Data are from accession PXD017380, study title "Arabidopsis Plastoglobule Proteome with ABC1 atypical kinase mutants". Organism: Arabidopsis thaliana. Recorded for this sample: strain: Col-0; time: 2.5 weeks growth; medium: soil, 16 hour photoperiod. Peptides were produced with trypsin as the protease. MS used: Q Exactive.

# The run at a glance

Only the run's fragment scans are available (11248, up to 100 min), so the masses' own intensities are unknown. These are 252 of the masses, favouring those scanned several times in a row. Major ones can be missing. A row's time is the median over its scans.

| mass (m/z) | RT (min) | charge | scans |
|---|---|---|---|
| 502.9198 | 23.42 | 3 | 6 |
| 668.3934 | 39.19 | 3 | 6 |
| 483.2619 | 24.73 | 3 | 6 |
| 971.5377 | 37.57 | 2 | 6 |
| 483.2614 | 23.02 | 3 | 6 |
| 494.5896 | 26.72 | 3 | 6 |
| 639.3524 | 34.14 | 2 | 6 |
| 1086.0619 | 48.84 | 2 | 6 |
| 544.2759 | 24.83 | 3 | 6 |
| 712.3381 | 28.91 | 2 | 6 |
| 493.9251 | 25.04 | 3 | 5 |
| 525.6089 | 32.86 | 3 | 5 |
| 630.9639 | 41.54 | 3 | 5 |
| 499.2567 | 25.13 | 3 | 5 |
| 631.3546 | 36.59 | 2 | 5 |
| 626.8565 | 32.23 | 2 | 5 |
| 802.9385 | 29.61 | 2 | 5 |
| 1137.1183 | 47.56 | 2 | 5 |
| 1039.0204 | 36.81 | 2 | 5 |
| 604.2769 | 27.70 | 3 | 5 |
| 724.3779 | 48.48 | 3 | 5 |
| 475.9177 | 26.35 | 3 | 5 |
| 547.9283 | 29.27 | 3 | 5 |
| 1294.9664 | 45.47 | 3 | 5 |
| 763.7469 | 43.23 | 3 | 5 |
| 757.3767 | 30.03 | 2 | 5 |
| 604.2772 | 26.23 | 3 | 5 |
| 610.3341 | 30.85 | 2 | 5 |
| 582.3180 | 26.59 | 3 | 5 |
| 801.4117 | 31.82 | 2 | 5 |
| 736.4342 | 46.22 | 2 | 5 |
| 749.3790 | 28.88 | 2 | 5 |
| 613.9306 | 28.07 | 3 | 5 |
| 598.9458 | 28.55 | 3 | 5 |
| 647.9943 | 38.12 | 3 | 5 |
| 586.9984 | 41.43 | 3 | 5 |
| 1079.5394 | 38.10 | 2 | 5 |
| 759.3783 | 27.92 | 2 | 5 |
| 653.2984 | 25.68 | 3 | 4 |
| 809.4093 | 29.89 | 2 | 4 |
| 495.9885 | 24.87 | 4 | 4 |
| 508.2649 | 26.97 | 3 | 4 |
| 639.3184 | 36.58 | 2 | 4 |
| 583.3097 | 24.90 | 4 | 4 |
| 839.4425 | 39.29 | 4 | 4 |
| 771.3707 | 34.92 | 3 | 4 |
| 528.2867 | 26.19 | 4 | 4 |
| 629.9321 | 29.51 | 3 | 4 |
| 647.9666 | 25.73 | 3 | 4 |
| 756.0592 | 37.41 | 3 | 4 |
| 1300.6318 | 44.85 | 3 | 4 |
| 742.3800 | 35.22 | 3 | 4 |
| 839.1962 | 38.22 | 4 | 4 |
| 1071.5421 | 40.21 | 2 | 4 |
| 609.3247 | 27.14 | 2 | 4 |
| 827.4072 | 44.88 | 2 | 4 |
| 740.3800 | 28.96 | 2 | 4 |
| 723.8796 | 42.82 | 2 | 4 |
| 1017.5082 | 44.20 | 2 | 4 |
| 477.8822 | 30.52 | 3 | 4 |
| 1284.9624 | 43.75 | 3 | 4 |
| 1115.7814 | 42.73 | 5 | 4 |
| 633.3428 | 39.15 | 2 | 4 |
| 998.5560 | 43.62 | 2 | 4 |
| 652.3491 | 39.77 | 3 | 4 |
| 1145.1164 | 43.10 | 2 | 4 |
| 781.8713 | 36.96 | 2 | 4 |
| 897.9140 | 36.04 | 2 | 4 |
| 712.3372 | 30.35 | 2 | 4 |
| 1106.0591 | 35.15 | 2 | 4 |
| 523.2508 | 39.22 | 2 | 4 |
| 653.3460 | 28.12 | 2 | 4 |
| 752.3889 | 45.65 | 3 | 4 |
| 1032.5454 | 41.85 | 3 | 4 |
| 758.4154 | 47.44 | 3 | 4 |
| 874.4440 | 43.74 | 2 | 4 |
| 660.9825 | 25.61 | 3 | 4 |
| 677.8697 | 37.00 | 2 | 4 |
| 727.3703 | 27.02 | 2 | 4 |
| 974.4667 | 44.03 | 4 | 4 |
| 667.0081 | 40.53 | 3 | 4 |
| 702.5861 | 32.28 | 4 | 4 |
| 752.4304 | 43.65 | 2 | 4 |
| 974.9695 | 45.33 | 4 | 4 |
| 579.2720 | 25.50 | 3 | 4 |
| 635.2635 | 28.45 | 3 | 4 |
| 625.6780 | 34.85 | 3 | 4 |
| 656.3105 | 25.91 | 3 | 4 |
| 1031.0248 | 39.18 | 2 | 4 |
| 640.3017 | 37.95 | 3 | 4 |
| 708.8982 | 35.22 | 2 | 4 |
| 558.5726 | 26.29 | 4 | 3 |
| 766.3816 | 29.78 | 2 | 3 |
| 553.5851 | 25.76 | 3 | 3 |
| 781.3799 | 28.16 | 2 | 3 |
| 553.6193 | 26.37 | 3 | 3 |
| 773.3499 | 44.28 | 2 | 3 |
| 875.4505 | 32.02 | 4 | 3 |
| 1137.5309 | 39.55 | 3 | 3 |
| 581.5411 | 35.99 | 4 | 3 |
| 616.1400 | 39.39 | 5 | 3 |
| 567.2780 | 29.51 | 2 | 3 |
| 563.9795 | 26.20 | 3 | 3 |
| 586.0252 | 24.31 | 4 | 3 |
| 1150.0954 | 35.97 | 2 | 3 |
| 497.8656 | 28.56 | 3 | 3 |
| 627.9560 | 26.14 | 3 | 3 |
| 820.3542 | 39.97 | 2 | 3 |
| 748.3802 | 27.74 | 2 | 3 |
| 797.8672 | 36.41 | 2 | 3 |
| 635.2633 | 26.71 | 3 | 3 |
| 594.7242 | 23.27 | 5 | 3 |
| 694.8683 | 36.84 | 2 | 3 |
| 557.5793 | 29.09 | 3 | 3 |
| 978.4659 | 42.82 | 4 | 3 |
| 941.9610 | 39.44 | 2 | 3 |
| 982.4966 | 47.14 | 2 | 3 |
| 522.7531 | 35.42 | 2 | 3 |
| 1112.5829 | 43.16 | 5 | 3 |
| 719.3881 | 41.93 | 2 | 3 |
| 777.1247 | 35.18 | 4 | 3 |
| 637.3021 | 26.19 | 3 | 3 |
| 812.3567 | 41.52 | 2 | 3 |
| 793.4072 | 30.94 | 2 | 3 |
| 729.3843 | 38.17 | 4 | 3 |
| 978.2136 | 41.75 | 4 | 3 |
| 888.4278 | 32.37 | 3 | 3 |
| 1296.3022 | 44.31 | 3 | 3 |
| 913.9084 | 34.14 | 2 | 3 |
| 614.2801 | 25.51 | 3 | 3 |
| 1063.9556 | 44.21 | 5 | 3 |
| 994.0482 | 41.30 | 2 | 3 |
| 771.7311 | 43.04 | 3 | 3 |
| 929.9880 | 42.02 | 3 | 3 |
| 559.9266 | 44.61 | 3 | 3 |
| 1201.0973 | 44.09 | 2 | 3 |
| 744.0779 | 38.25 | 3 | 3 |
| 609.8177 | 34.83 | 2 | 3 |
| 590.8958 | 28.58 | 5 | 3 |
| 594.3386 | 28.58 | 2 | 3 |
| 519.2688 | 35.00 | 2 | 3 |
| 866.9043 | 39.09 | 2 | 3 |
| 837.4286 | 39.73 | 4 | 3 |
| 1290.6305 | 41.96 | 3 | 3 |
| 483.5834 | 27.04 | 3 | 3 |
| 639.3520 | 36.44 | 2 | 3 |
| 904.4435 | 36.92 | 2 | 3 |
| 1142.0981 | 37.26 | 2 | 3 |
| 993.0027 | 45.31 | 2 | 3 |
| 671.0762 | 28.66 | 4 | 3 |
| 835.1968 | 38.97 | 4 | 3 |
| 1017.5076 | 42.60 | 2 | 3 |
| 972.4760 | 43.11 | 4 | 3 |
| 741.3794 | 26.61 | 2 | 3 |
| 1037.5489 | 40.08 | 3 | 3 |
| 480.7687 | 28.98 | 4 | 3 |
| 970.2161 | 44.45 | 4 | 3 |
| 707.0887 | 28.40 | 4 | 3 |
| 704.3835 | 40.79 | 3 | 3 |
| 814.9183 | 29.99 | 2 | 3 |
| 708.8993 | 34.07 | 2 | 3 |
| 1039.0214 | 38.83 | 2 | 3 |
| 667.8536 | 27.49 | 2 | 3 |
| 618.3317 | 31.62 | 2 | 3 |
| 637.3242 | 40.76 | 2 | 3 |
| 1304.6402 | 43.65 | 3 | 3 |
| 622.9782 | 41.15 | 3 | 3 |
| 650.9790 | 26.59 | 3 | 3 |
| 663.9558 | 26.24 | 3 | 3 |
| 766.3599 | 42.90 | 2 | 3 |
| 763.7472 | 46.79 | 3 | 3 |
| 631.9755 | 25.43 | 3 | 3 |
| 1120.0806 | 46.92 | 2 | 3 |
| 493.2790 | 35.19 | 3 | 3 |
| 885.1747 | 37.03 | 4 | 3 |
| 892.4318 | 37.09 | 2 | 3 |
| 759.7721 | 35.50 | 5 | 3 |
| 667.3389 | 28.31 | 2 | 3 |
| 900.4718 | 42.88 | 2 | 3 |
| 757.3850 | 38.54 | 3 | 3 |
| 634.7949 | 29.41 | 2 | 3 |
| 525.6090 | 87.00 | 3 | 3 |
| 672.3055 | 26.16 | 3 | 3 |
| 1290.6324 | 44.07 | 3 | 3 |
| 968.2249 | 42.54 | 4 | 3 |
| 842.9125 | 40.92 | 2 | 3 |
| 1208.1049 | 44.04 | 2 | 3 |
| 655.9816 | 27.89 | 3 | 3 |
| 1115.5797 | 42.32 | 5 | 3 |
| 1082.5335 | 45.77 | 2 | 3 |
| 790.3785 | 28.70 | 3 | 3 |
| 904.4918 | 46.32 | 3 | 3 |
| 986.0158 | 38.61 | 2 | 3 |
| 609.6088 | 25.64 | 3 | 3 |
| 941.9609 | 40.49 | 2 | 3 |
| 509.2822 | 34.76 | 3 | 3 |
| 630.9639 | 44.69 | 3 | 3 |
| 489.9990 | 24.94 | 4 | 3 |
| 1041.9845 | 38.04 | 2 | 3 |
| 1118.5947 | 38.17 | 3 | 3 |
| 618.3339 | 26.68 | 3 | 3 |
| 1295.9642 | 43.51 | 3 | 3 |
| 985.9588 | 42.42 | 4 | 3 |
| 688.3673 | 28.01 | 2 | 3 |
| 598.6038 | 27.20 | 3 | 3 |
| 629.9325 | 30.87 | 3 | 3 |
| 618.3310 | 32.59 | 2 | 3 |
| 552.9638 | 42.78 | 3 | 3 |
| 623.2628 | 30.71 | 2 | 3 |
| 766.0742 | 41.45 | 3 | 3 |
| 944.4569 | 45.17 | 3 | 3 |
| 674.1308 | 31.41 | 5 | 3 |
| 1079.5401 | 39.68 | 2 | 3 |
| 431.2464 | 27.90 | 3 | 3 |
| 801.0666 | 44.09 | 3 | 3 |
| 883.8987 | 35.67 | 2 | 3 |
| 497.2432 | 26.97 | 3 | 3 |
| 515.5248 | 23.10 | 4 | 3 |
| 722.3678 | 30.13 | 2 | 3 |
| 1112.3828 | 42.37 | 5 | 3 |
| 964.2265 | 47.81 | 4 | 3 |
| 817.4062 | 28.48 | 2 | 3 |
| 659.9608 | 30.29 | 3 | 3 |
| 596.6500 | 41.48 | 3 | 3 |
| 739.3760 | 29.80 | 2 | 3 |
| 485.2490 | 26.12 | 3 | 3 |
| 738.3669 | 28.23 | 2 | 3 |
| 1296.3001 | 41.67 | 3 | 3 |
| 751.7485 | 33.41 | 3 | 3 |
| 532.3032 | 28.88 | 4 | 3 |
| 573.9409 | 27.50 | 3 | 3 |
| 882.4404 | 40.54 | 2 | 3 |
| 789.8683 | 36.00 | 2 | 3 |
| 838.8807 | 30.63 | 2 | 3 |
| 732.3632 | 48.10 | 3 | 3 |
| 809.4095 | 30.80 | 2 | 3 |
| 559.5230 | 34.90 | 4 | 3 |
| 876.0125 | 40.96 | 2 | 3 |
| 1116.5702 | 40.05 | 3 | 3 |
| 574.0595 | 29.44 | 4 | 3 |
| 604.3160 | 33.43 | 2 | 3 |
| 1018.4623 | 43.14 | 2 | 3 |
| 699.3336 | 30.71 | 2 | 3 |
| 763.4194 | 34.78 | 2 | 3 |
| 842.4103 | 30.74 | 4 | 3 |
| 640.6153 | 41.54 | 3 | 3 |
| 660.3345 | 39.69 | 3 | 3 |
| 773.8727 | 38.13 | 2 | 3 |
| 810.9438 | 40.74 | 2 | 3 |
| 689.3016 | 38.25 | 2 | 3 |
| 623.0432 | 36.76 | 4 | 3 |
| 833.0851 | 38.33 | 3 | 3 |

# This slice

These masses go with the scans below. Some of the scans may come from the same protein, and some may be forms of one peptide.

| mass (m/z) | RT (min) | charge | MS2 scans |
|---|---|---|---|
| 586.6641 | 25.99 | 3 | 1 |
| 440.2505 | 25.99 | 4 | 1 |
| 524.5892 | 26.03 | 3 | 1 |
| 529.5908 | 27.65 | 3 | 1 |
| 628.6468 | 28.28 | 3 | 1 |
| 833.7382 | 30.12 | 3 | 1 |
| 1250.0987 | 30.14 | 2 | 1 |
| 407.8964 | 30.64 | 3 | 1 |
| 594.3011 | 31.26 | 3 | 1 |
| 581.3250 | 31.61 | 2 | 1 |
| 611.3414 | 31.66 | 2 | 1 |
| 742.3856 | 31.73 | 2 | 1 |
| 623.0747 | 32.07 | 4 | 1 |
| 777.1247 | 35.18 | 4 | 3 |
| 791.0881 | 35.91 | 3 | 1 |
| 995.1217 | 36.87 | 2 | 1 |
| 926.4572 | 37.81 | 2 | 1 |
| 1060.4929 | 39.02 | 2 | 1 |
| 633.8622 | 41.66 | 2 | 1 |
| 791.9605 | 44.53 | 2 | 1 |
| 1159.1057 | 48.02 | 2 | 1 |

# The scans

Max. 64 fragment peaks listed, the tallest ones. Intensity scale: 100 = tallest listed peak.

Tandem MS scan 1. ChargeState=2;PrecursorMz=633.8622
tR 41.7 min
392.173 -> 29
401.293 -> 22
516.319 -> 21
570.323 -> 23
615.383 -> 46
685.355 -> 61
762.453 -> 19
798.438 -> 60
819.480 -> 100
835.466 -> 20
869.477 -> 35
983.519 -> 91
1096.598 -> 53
Identified fragments: y4+ 570.323; y5+ 685.355; y6+ 798.438; y7+ 869.477; y8+ 983.519; y9+ 1096.598
Peptide: AVLNAIDYLFK - 99%

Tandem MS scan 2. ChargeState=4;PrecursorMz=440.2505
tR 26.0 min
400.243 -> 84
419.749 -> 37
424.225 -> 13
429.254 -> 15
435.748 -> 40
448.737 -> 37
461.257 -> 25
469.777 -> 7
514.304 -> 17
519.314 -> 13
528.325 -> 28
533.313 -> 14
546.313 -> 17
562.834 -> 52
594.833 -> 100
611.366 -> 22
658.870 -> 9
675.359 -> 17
Identified fragments: b4-H2O+ 424.225; y7-CH4SO++ 429.254; prec-H2O++++ 435.748; y7++ 461.257; y9-CH4SO++ 514.304; y4+ 528.325; b10-H2O++ 533.313; y9++ 546.313; y10-CH4SO++ 562.834; y10++ 594.833; y5-CH4SO+ 611.366; y11++ 658.870; y5+ 675.359
Peptide: QAIEKPGLFVM[Oxidation]KPQR - 90%

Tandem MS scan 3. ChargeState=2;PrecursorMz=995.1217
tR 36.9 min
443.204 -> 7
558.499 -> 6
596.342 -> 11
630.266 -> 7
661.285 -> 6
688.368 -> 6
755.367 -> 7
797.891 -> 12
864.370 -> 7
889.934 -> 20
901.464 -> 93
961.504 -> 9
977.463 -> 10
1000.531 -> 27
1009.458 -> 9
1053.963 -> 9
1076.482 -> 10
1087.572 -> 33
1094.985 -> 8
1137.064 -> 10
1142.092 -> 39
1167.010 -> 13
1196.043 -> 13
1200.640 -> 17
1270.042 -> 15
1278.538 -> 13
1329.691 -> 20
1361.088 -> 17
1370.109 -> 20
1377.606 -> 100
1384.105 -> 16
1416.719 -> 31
Identified fragments: no ion series assigned
Peptide: no peptide assigned

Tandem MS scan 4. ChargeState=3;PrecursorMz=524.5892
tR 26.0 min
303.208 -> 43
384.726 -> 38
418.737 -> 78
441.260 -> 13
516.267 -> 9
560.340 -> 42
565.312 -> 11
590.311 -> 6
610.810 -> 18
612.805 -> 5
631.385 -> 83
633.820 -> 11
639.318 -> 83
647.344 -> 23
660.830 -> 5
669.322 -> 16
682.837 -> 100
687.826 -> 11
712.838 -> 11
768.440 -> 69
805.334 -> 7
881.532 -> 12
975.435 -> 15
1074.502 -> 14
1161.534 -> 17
Identified fragments: no ion series assigned
Peptide: not identified

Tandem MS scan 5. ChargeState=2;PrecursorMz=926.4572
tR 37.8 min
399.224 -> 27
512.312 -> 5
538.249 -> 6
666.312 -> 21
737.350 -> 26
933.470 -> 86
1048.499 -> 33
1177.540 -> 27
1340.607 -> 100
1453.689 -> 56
Identified fragments: b4+ 399.224; b5+ 512.312; y4+ 538.249; y6+ 666.312; y7+ 737.350; y9+ 933.470; y10+ 1048.499; y11+ 1177.540; y12+ 1340.607; y13+ 1453.689
Peptide: GIEVIYEDPVAGADFEK - 99%

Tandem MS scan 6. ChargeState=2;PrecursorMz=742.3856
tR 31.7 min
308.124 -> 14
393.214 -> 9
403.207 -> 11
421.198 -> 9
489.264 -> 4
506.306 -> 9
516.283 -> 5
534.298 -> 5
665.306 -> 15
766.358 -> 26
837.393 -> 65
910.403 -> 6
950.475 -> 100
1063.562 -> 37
Identified fragments: b3+ 308.124; b5-H2O+ 516.283; b5+ 534.298; y6+ 665.306; y7+ 766.358; y8+ 837.393; y9+ 950.475; y10+ 1063.562
Peptide: YGSLIIATGC[Carbamidomethyl]TASR[Methyl] - 35%

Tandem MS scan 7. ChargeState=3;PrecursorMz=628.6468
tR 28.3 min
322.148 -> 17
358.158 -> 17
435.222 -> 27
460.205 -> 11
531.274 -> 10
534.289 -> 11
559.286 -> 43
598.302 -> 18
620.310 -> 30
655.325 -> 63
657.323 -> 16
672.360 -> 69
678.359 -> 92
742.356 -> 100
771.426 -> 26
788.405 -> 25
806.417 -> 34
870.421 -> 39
Identified fragments: b4+ 460.205; y4+ 598.302; y5+ 655.325; b6+ 672.360; y6-CH4SO+ 678.359; y6+ 742.356; b7+ 771.426; y7-CH4SO+ 806.417; y7+ 870.421
Peptide: SKDEVIVNEQSGYLM[Oxidation]R - 99%

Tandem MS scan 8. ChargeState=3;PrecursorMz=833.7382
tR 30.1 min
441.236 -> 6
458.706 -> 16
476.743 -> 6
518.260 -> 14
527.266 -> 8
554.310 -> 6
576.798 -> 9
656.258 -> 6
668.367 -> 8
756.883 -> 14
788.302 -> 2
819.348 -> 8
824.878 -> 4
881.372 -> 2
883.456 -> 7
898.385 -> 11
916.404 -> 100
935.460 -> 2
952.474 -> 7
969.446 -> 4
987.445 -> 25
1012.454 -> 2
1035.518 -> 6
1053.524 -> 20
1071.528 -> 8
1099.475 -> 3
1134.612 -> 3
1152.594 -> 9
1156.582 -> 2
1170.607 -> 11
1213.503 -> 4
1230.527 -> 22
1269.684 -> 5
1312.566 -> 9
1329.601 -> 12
Identified fragments: b4+ 441.236; y8++ 458.706; internal PGNEEE 656.258; b6+ 668.367; y7+ 819.348; b8+ 883.456; y8-H2O+ 898.385; y8+ 916.404; b9-H2O+ 952.474; y9-H2O+ 969.446; y9+ 987.445; b10-H2O+ 1053.524; b10+ 1071.528; y10-NH3+ 1099.475; b11-H2O+ 1152.594; b11+ 1170.607; y11-NH3+ 1213.503; y11+ 1230.527; b12+ 1269.684; y12-NH3+ 1312.566; y12+ 1329.601
Peptide: IPTELNSQSTVVNEAPGNEEENK - 90%

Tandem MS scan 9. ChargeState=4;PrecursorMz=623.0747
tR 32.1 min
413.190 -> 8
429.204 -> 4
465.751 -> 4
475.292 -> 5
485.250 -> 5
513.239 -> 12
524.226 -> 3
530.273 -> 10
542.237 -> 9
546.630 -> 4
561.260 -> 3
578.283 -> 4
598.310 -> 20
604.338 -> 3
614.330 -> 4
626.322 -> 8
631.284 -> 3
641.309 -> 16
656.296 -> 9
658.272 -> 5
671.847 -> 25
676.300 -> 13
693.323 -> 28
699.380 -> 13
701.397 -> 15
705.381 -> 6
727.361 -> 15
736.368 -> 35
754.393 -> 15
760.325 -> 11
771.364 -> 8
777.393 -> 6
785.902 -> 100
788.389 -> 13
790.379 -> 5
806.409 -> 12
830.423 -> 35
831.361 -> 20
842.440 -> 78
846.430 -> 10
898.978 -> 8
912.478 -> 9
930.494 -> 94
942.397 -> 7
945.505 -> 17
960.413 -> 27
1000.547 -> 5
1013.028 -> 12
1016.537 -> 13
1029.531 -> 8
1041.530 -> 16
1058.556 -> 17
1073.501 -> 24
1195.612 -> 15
Identified fragments: y8++ 465.751; y4+ 475.292; internal EFHQ 542.237; y10++ 598.310; y5+ 604.338; internal PQTEEA 656.296; y11++ 671.847; b6-NH3+ 676.300; b6+ 693.323; y6+ 705.381; y12-H2O++ 727.361; y12++ 736.368; y13-NH3++ 777.393; y13++ 785.902; b7-H2O+ 788.389; b7+ 806.409; y14++ 842.440; y15++ 898.978; y8-H2O+ 912.478; y8+ 930.494; b9-H2O+ 1000.547; y17++ 1013.028; y9-NH3+ 1041.530; y9+ 1058.556; y10+ 1195.612
Peptide: YLTSNNLLVEFHQPQTEEAKK - 99%

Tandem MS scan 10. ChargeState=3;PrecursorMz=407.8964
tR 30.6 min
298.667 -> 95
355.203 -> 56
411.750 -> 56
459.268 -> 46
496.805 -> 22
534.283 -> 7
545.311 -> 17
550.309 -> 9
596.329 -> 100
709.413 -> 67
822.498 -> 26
Identified fragments: y5++ 298.667; y6++ 355.203; y5+ 596.329; y6+ 709.413
Peptide: ALNDVLQVHGR - 60%

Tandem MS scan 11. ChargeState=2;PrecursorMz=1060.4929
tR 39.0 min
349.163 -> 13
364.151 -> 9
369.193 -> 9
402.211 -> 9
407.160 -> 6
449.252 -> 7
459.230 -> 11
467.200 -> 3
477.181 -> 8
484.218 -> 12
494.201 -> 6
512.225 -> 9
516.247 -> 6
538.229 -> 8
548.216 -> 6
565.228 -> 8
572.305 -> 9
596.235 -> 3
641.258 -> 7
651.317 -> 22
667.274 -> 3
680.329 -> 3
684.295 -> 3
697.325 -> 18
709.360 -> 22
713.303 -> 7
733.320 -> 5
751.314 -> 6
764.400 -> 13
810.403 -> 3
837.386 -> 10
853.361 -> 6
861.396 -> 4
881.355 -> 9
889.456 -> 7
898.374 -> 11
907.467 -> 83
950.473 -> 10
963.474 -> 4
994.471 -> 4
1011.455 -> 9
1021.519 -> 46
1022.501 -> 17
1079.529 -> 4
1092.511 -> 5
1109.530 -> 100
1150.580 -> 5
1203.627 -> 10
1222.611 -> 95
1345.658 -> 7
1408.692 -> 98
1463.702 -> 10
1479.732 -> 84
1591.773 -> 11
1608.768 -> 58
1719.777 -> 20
Identified fragments: no ion series assigned
Peptide: no confident match

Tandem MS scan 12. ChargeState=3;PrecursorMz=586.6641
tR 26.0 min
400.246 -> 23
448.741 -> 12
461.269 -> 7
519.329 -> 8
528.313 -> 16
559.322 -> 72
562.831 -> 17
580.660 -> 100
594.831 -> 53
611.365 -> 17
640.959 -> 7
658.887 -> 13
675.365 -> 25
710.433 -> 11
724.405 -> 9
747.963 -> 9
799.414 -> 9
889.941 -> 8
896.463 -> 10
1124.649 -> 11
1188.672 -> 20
Identified fragments: prec-H2O+++ 580.660; y10++ 594.831; y5-CH4SO+ 611.365; y11++ 658.887; y5+ 675.365; y6-CH4SO+ 710.433; b7+ 724.405; y10+ 1188.672
Peptide: QAIEKPGLFVM[Oxidation]KPQR - 90%

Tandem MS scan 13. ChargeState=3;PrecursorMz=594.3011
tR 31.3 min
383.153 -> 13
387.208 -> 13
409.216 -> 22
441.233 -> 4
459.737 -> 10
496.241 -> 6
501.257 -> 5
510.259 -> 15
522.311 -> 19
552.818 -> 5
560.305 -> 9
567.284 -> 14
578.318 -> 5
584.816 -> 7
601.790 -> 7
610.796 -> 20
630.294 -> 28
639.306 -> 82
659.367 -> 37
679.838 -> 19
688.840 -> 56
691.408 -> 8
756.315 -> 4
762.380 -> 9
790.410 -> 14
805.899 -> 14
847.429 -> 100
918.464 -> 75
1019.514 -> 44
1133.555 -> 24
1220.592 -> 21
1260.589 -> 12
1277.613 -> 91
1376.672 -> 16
Identified fragments: b4-H2O+ 387.208; y3+ 409.216; y8++ 459.737; y9-H2O++ 501.257; y9++ 510.259; y4+ 522.311; y10++ 567.284; y11-H2O++ 601.790; y11++ 610.796; b13++ 630.294; y12++ 639.306; y5+ 659.367; y13-H2O++ 679.838; y13++ 688.840; b8+ 762.380; y6+ 790.410; y15++ 805.899; y7+ 847.429; y8+ 918.464; y9+ 1019.514; y10+ 1133.555; y11+ 1220.592; y12-NH3+ 1260.589; y12+ 1277.613; y13+ 1376.672
Peptide: AVSFVGSNTAGMHIYAR - 99%

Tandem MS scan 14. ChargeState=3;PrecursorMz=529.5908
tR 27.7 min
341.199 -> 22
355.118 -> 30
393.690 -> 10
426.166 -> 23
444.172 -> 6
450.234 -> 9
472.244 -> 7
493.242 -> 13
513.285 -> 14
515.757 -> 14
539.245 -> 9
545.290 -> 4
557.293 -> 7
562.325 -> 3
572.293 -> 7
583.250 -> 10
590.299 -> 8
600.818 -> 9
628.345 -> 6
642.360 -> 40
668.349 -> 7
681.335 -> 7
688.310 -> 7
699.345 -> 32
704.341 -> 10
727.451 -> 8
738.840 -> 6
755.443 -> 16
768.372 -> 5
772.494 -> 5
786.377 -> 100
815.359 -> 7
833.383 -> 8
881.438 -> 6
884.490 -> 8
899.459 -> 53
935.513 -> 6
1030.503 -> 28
Identified fragments: y3+ 341.199; b4-H2O+ 355.118; y8++ 393.690; b5-H2O+ 426.166; b5+ 444.172; y9++ 450.234; y5+ 513.285; y10++ 515.757; b6-H2O+ 539.245; y11++ 572.293; y7-H2O+ 681.335; b7+ 688.310; y7+ 699.345; y8-H2O+ 768.372; y8+ 786.377; y9-H2O+ 881.438; y9+ 899.459; y10+ 1030.503
Peptide: EGADAIMLSGETAHGK - 90%

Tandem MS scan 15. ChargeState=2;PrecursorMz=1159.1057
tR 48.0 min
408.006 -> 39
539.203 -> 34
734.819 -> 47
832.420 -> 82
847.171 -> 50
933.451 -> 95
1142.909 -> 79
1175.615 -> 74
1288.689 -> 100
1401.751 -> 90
Identified fragments: y8+ 832.420; y9+ 933.451; y12+ 1288.689; y13+ 1401.751
Peptide: EMLSLVENLLEITPTISSGDR - 60%

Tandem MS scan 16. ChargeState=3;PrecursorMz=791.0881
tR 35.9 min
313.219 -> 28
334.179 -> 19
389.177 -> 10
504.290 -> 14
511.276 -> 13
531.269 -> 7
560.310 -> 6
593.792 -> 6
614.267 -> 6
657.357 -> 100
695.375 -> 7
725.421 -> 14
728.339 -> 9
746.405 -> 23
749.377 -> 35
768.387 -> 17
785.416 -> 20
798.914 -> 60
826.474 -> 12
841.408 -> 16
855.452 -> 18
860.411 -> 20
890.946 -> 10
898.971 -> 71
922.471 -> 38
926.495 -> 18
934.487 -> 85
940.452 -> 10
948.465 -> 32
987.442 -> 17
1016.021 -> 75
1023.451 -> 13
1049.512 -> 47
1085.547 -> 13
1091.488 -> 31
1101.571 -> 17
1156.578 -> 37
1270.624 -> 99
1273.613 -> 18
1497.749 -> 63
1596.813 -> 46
Identified fragments: internal GLY 334.179; b5+ 504.290; y6+ 560.310; y7+ 657.357; y14++ 749.377; y8-NH3+ 768.387; y8+ 785.416; y15++ 798.914; y16++ 855.452; y17++ 898.971; y9+ 922.471; y18++ 934.487; y19++ 1016.021; y10+ 1085.547; y11+ 1156.578; y12+ 1270.624; y14+ 1497.749; y15+ 1596.813
Peptide: AVGLYASIVNINAYHQPGVEAGK - 99%

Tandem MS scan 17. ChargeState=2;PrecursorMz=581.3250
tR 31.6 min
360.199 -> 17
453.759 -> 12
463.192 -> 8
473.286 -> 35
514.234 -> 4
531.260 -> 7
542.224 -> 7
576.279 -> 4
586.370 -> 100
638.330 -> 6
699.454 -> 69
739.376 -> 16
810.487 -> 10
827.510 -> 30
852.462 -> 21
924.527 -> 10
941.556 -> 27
Identified fragments: y3+ 360.199; b4+ 463.192; y4+ 473.286; b5+ 576.279; y5+ 586.370; y6+ 699.454; y7-NH3+ 810.487; y7+ 827.510; y8-NH3+ 924.527; y8+ 941.556
Peptide: GYNQILLNAR - 50% or GYNQIILNAR - 50%

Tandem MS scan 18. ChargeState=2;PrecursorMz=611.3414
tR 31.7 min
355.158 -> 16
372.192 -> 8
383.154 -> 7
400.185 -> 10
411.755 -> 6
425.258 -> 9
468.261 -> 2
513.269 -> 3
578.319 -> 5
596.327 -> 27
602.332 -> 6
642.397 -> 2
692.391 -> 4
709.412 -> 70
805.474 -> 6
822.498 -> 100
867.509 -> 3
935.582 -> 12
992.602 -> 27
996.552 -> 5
Identified fragments: y4+ 468.261; b5+ 513.269; y5+ 596.327; prec-H2O++ 602.332; y6-NH3+ 692.391; y6+ 709.412
Peptide: ALNDVLQVHGR - 90%

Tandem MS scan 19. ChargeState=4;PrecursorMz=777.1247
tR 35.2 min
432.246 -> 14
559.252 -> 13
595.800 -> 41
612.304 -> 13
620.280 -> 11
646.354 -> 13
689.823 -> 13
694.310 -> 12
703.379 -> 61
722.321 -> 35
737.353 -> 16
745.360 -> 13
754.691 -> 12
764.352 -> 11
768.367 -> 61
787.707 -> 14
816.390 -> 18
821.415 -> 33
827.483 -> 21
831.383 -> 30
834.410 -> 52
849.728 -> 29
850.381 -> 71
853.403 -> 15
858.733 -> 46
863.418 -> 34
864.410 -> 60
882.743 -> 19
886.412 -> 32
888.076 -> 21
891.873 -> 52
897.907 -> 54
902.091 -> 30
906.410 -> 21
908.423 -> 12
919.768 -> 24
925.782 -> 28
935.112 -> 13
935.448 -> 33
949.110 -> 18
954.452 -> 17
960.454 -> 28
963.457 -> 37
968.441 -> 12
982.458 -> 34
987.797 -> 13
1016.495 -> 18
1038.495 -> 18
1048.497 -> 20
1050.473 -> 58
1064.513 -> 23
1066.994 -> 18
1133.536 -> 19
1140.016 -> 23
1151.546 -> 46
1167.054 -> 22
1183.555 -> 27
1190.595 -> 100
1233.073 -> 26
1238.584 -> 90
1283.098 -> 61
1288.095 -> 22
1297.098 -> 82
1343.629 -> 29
Identified fragments: no ion series assigned
Peptide: unknown

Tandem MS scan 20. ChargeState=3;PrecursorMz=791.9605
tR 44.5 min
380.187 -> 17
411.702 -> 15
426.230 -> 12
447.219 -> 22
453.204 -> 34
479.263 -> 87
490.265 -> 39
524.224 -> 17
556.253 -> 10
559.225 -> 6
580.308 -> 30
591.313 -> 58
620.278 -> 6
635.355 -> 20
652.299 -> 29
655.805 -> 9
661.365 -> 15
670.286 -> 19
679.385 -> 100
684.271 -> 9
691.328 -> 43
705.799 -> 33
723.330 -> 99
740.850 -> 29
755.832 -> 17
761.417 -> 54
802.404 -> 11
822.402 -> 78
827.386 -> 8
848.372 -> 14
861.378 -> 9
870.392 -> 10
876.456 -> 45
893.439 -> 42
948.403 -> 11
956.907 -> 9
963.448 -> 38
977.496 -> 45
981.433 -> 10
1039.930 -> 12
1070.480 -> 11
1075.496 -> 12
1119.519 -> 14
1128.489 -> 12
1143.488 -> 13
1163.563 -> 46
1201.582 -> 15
Identified fragments: no ion series assigned
Peptide: none found

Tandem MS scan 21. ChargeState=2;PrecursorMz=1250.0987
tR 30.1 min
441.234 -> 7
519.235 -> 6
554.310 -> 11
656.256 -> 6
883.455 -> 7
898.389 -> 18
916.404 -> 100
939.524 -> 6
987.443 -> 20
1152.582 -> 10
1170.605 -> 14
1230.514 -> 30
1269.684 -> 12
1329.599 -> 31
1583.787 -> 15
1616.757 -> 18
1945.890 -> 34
Same neutral mass as scan 8, in a different charge state and at about the same time. Recurring here: scan 8's b4+, b8+, b11+, b12+, y8+, y9+, y11+ and y12+.
Identified fragments: b4+ 441.234; y4+ 519.235; b5+ 554.310; internal PGNEEE 656.256; b8+ 883.455; y8-H2O+ 898.389; y8+ 916.404; y9+ 987.443; b11-H2O+ 1152.582; b11+ 1170.605; y11+ 1230.514; b12+ 1269.684; y12+ 1329.599; b15+ 1583.787; y15+ 1616.757; y18+ 1945.890
Peptide: IPTELNSQSTVVNEAPGNEEENK - 90%

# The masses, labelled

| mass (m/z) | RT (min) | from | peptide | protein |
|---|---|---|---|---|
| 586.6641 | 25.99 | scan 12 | QAIEKPGLFVM[Oxidation]KPQR | GSH2 |
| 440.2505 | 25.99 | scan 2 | QAIEKPGLFVM[Oxidation]KPQR | GSH2 |
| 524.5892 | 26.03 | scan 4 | unlabelled | - |
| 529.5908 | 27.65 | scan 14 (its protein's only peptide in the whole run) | EGADAIMLSGETAHGK | PKP3 (rests on one peptide) |
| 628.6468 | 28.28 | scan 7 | SKDEVIVNEQSGYLM[Oxidation]R | GSH2 |
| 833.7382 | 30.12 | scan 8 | IPTELNSQSTVVNEAPGNEEENK | EGY2 |
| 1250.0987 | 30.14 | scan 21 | IPTELNSQSTVVNEAPGNEEENK | EGY2 |
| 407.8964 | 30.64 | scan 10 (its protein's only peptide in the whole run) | ALNDVLQVHGR (uncertain) | Uncharacterized protein (A0A178UF91), if the peptide is right (rests on one peptide) |
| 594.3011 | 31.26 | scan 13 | AVSFVGSNTAGMHIYAR | ALDH6B2 |
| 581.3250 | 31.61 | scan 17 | GYNQILLNAR (I or L uncertain) | BAM5 (or a close relative) |
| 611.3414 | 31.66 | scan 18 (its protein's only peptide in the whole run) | ALNDVLQVHGR | Uncharacterized protein (A0A178UF91) (rests on one peptide) |
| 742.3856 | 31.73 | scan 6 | YGSLIIATGC[Carbamidomethyl]TASR[Methyl] (only a guess) | MDAR5, if the peptide is right |
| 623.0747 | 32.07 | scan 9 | YLTSNNLLVEFHQPQTEEAKK | NTRC |
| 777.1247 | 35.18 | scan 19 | unlabelled | - |
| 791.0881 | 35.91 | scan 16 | AVGLYASIVNINAYHQPGVEAGK | PGI1 |
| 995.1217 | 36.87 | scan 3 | unlabelled | - |
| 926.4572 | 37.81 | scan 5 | GIEVIYEDPVAGADFEK | MDAR5 |
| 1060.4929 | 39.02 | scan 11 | unlabelled | - |
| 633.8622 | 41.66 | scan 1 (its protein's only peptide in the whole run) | AVLNAIDYLFK | hypothetical protein (A0A7G2FAQ8) (rests on one peptide) |
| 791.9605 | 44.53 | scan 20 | unlabelled | - |
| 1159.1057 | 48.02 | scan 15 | EMLSLVENLLEITPTISSGDR (uncertain) | HCAR, if the peptide is right |

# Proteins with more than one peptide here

- Scans 2, 7 and 12: 2 peptides of Glutathione synthetase, chloroplastic (GSH2, P46416). These scans cover residues 417-431 and 500-515 of its 539 residues.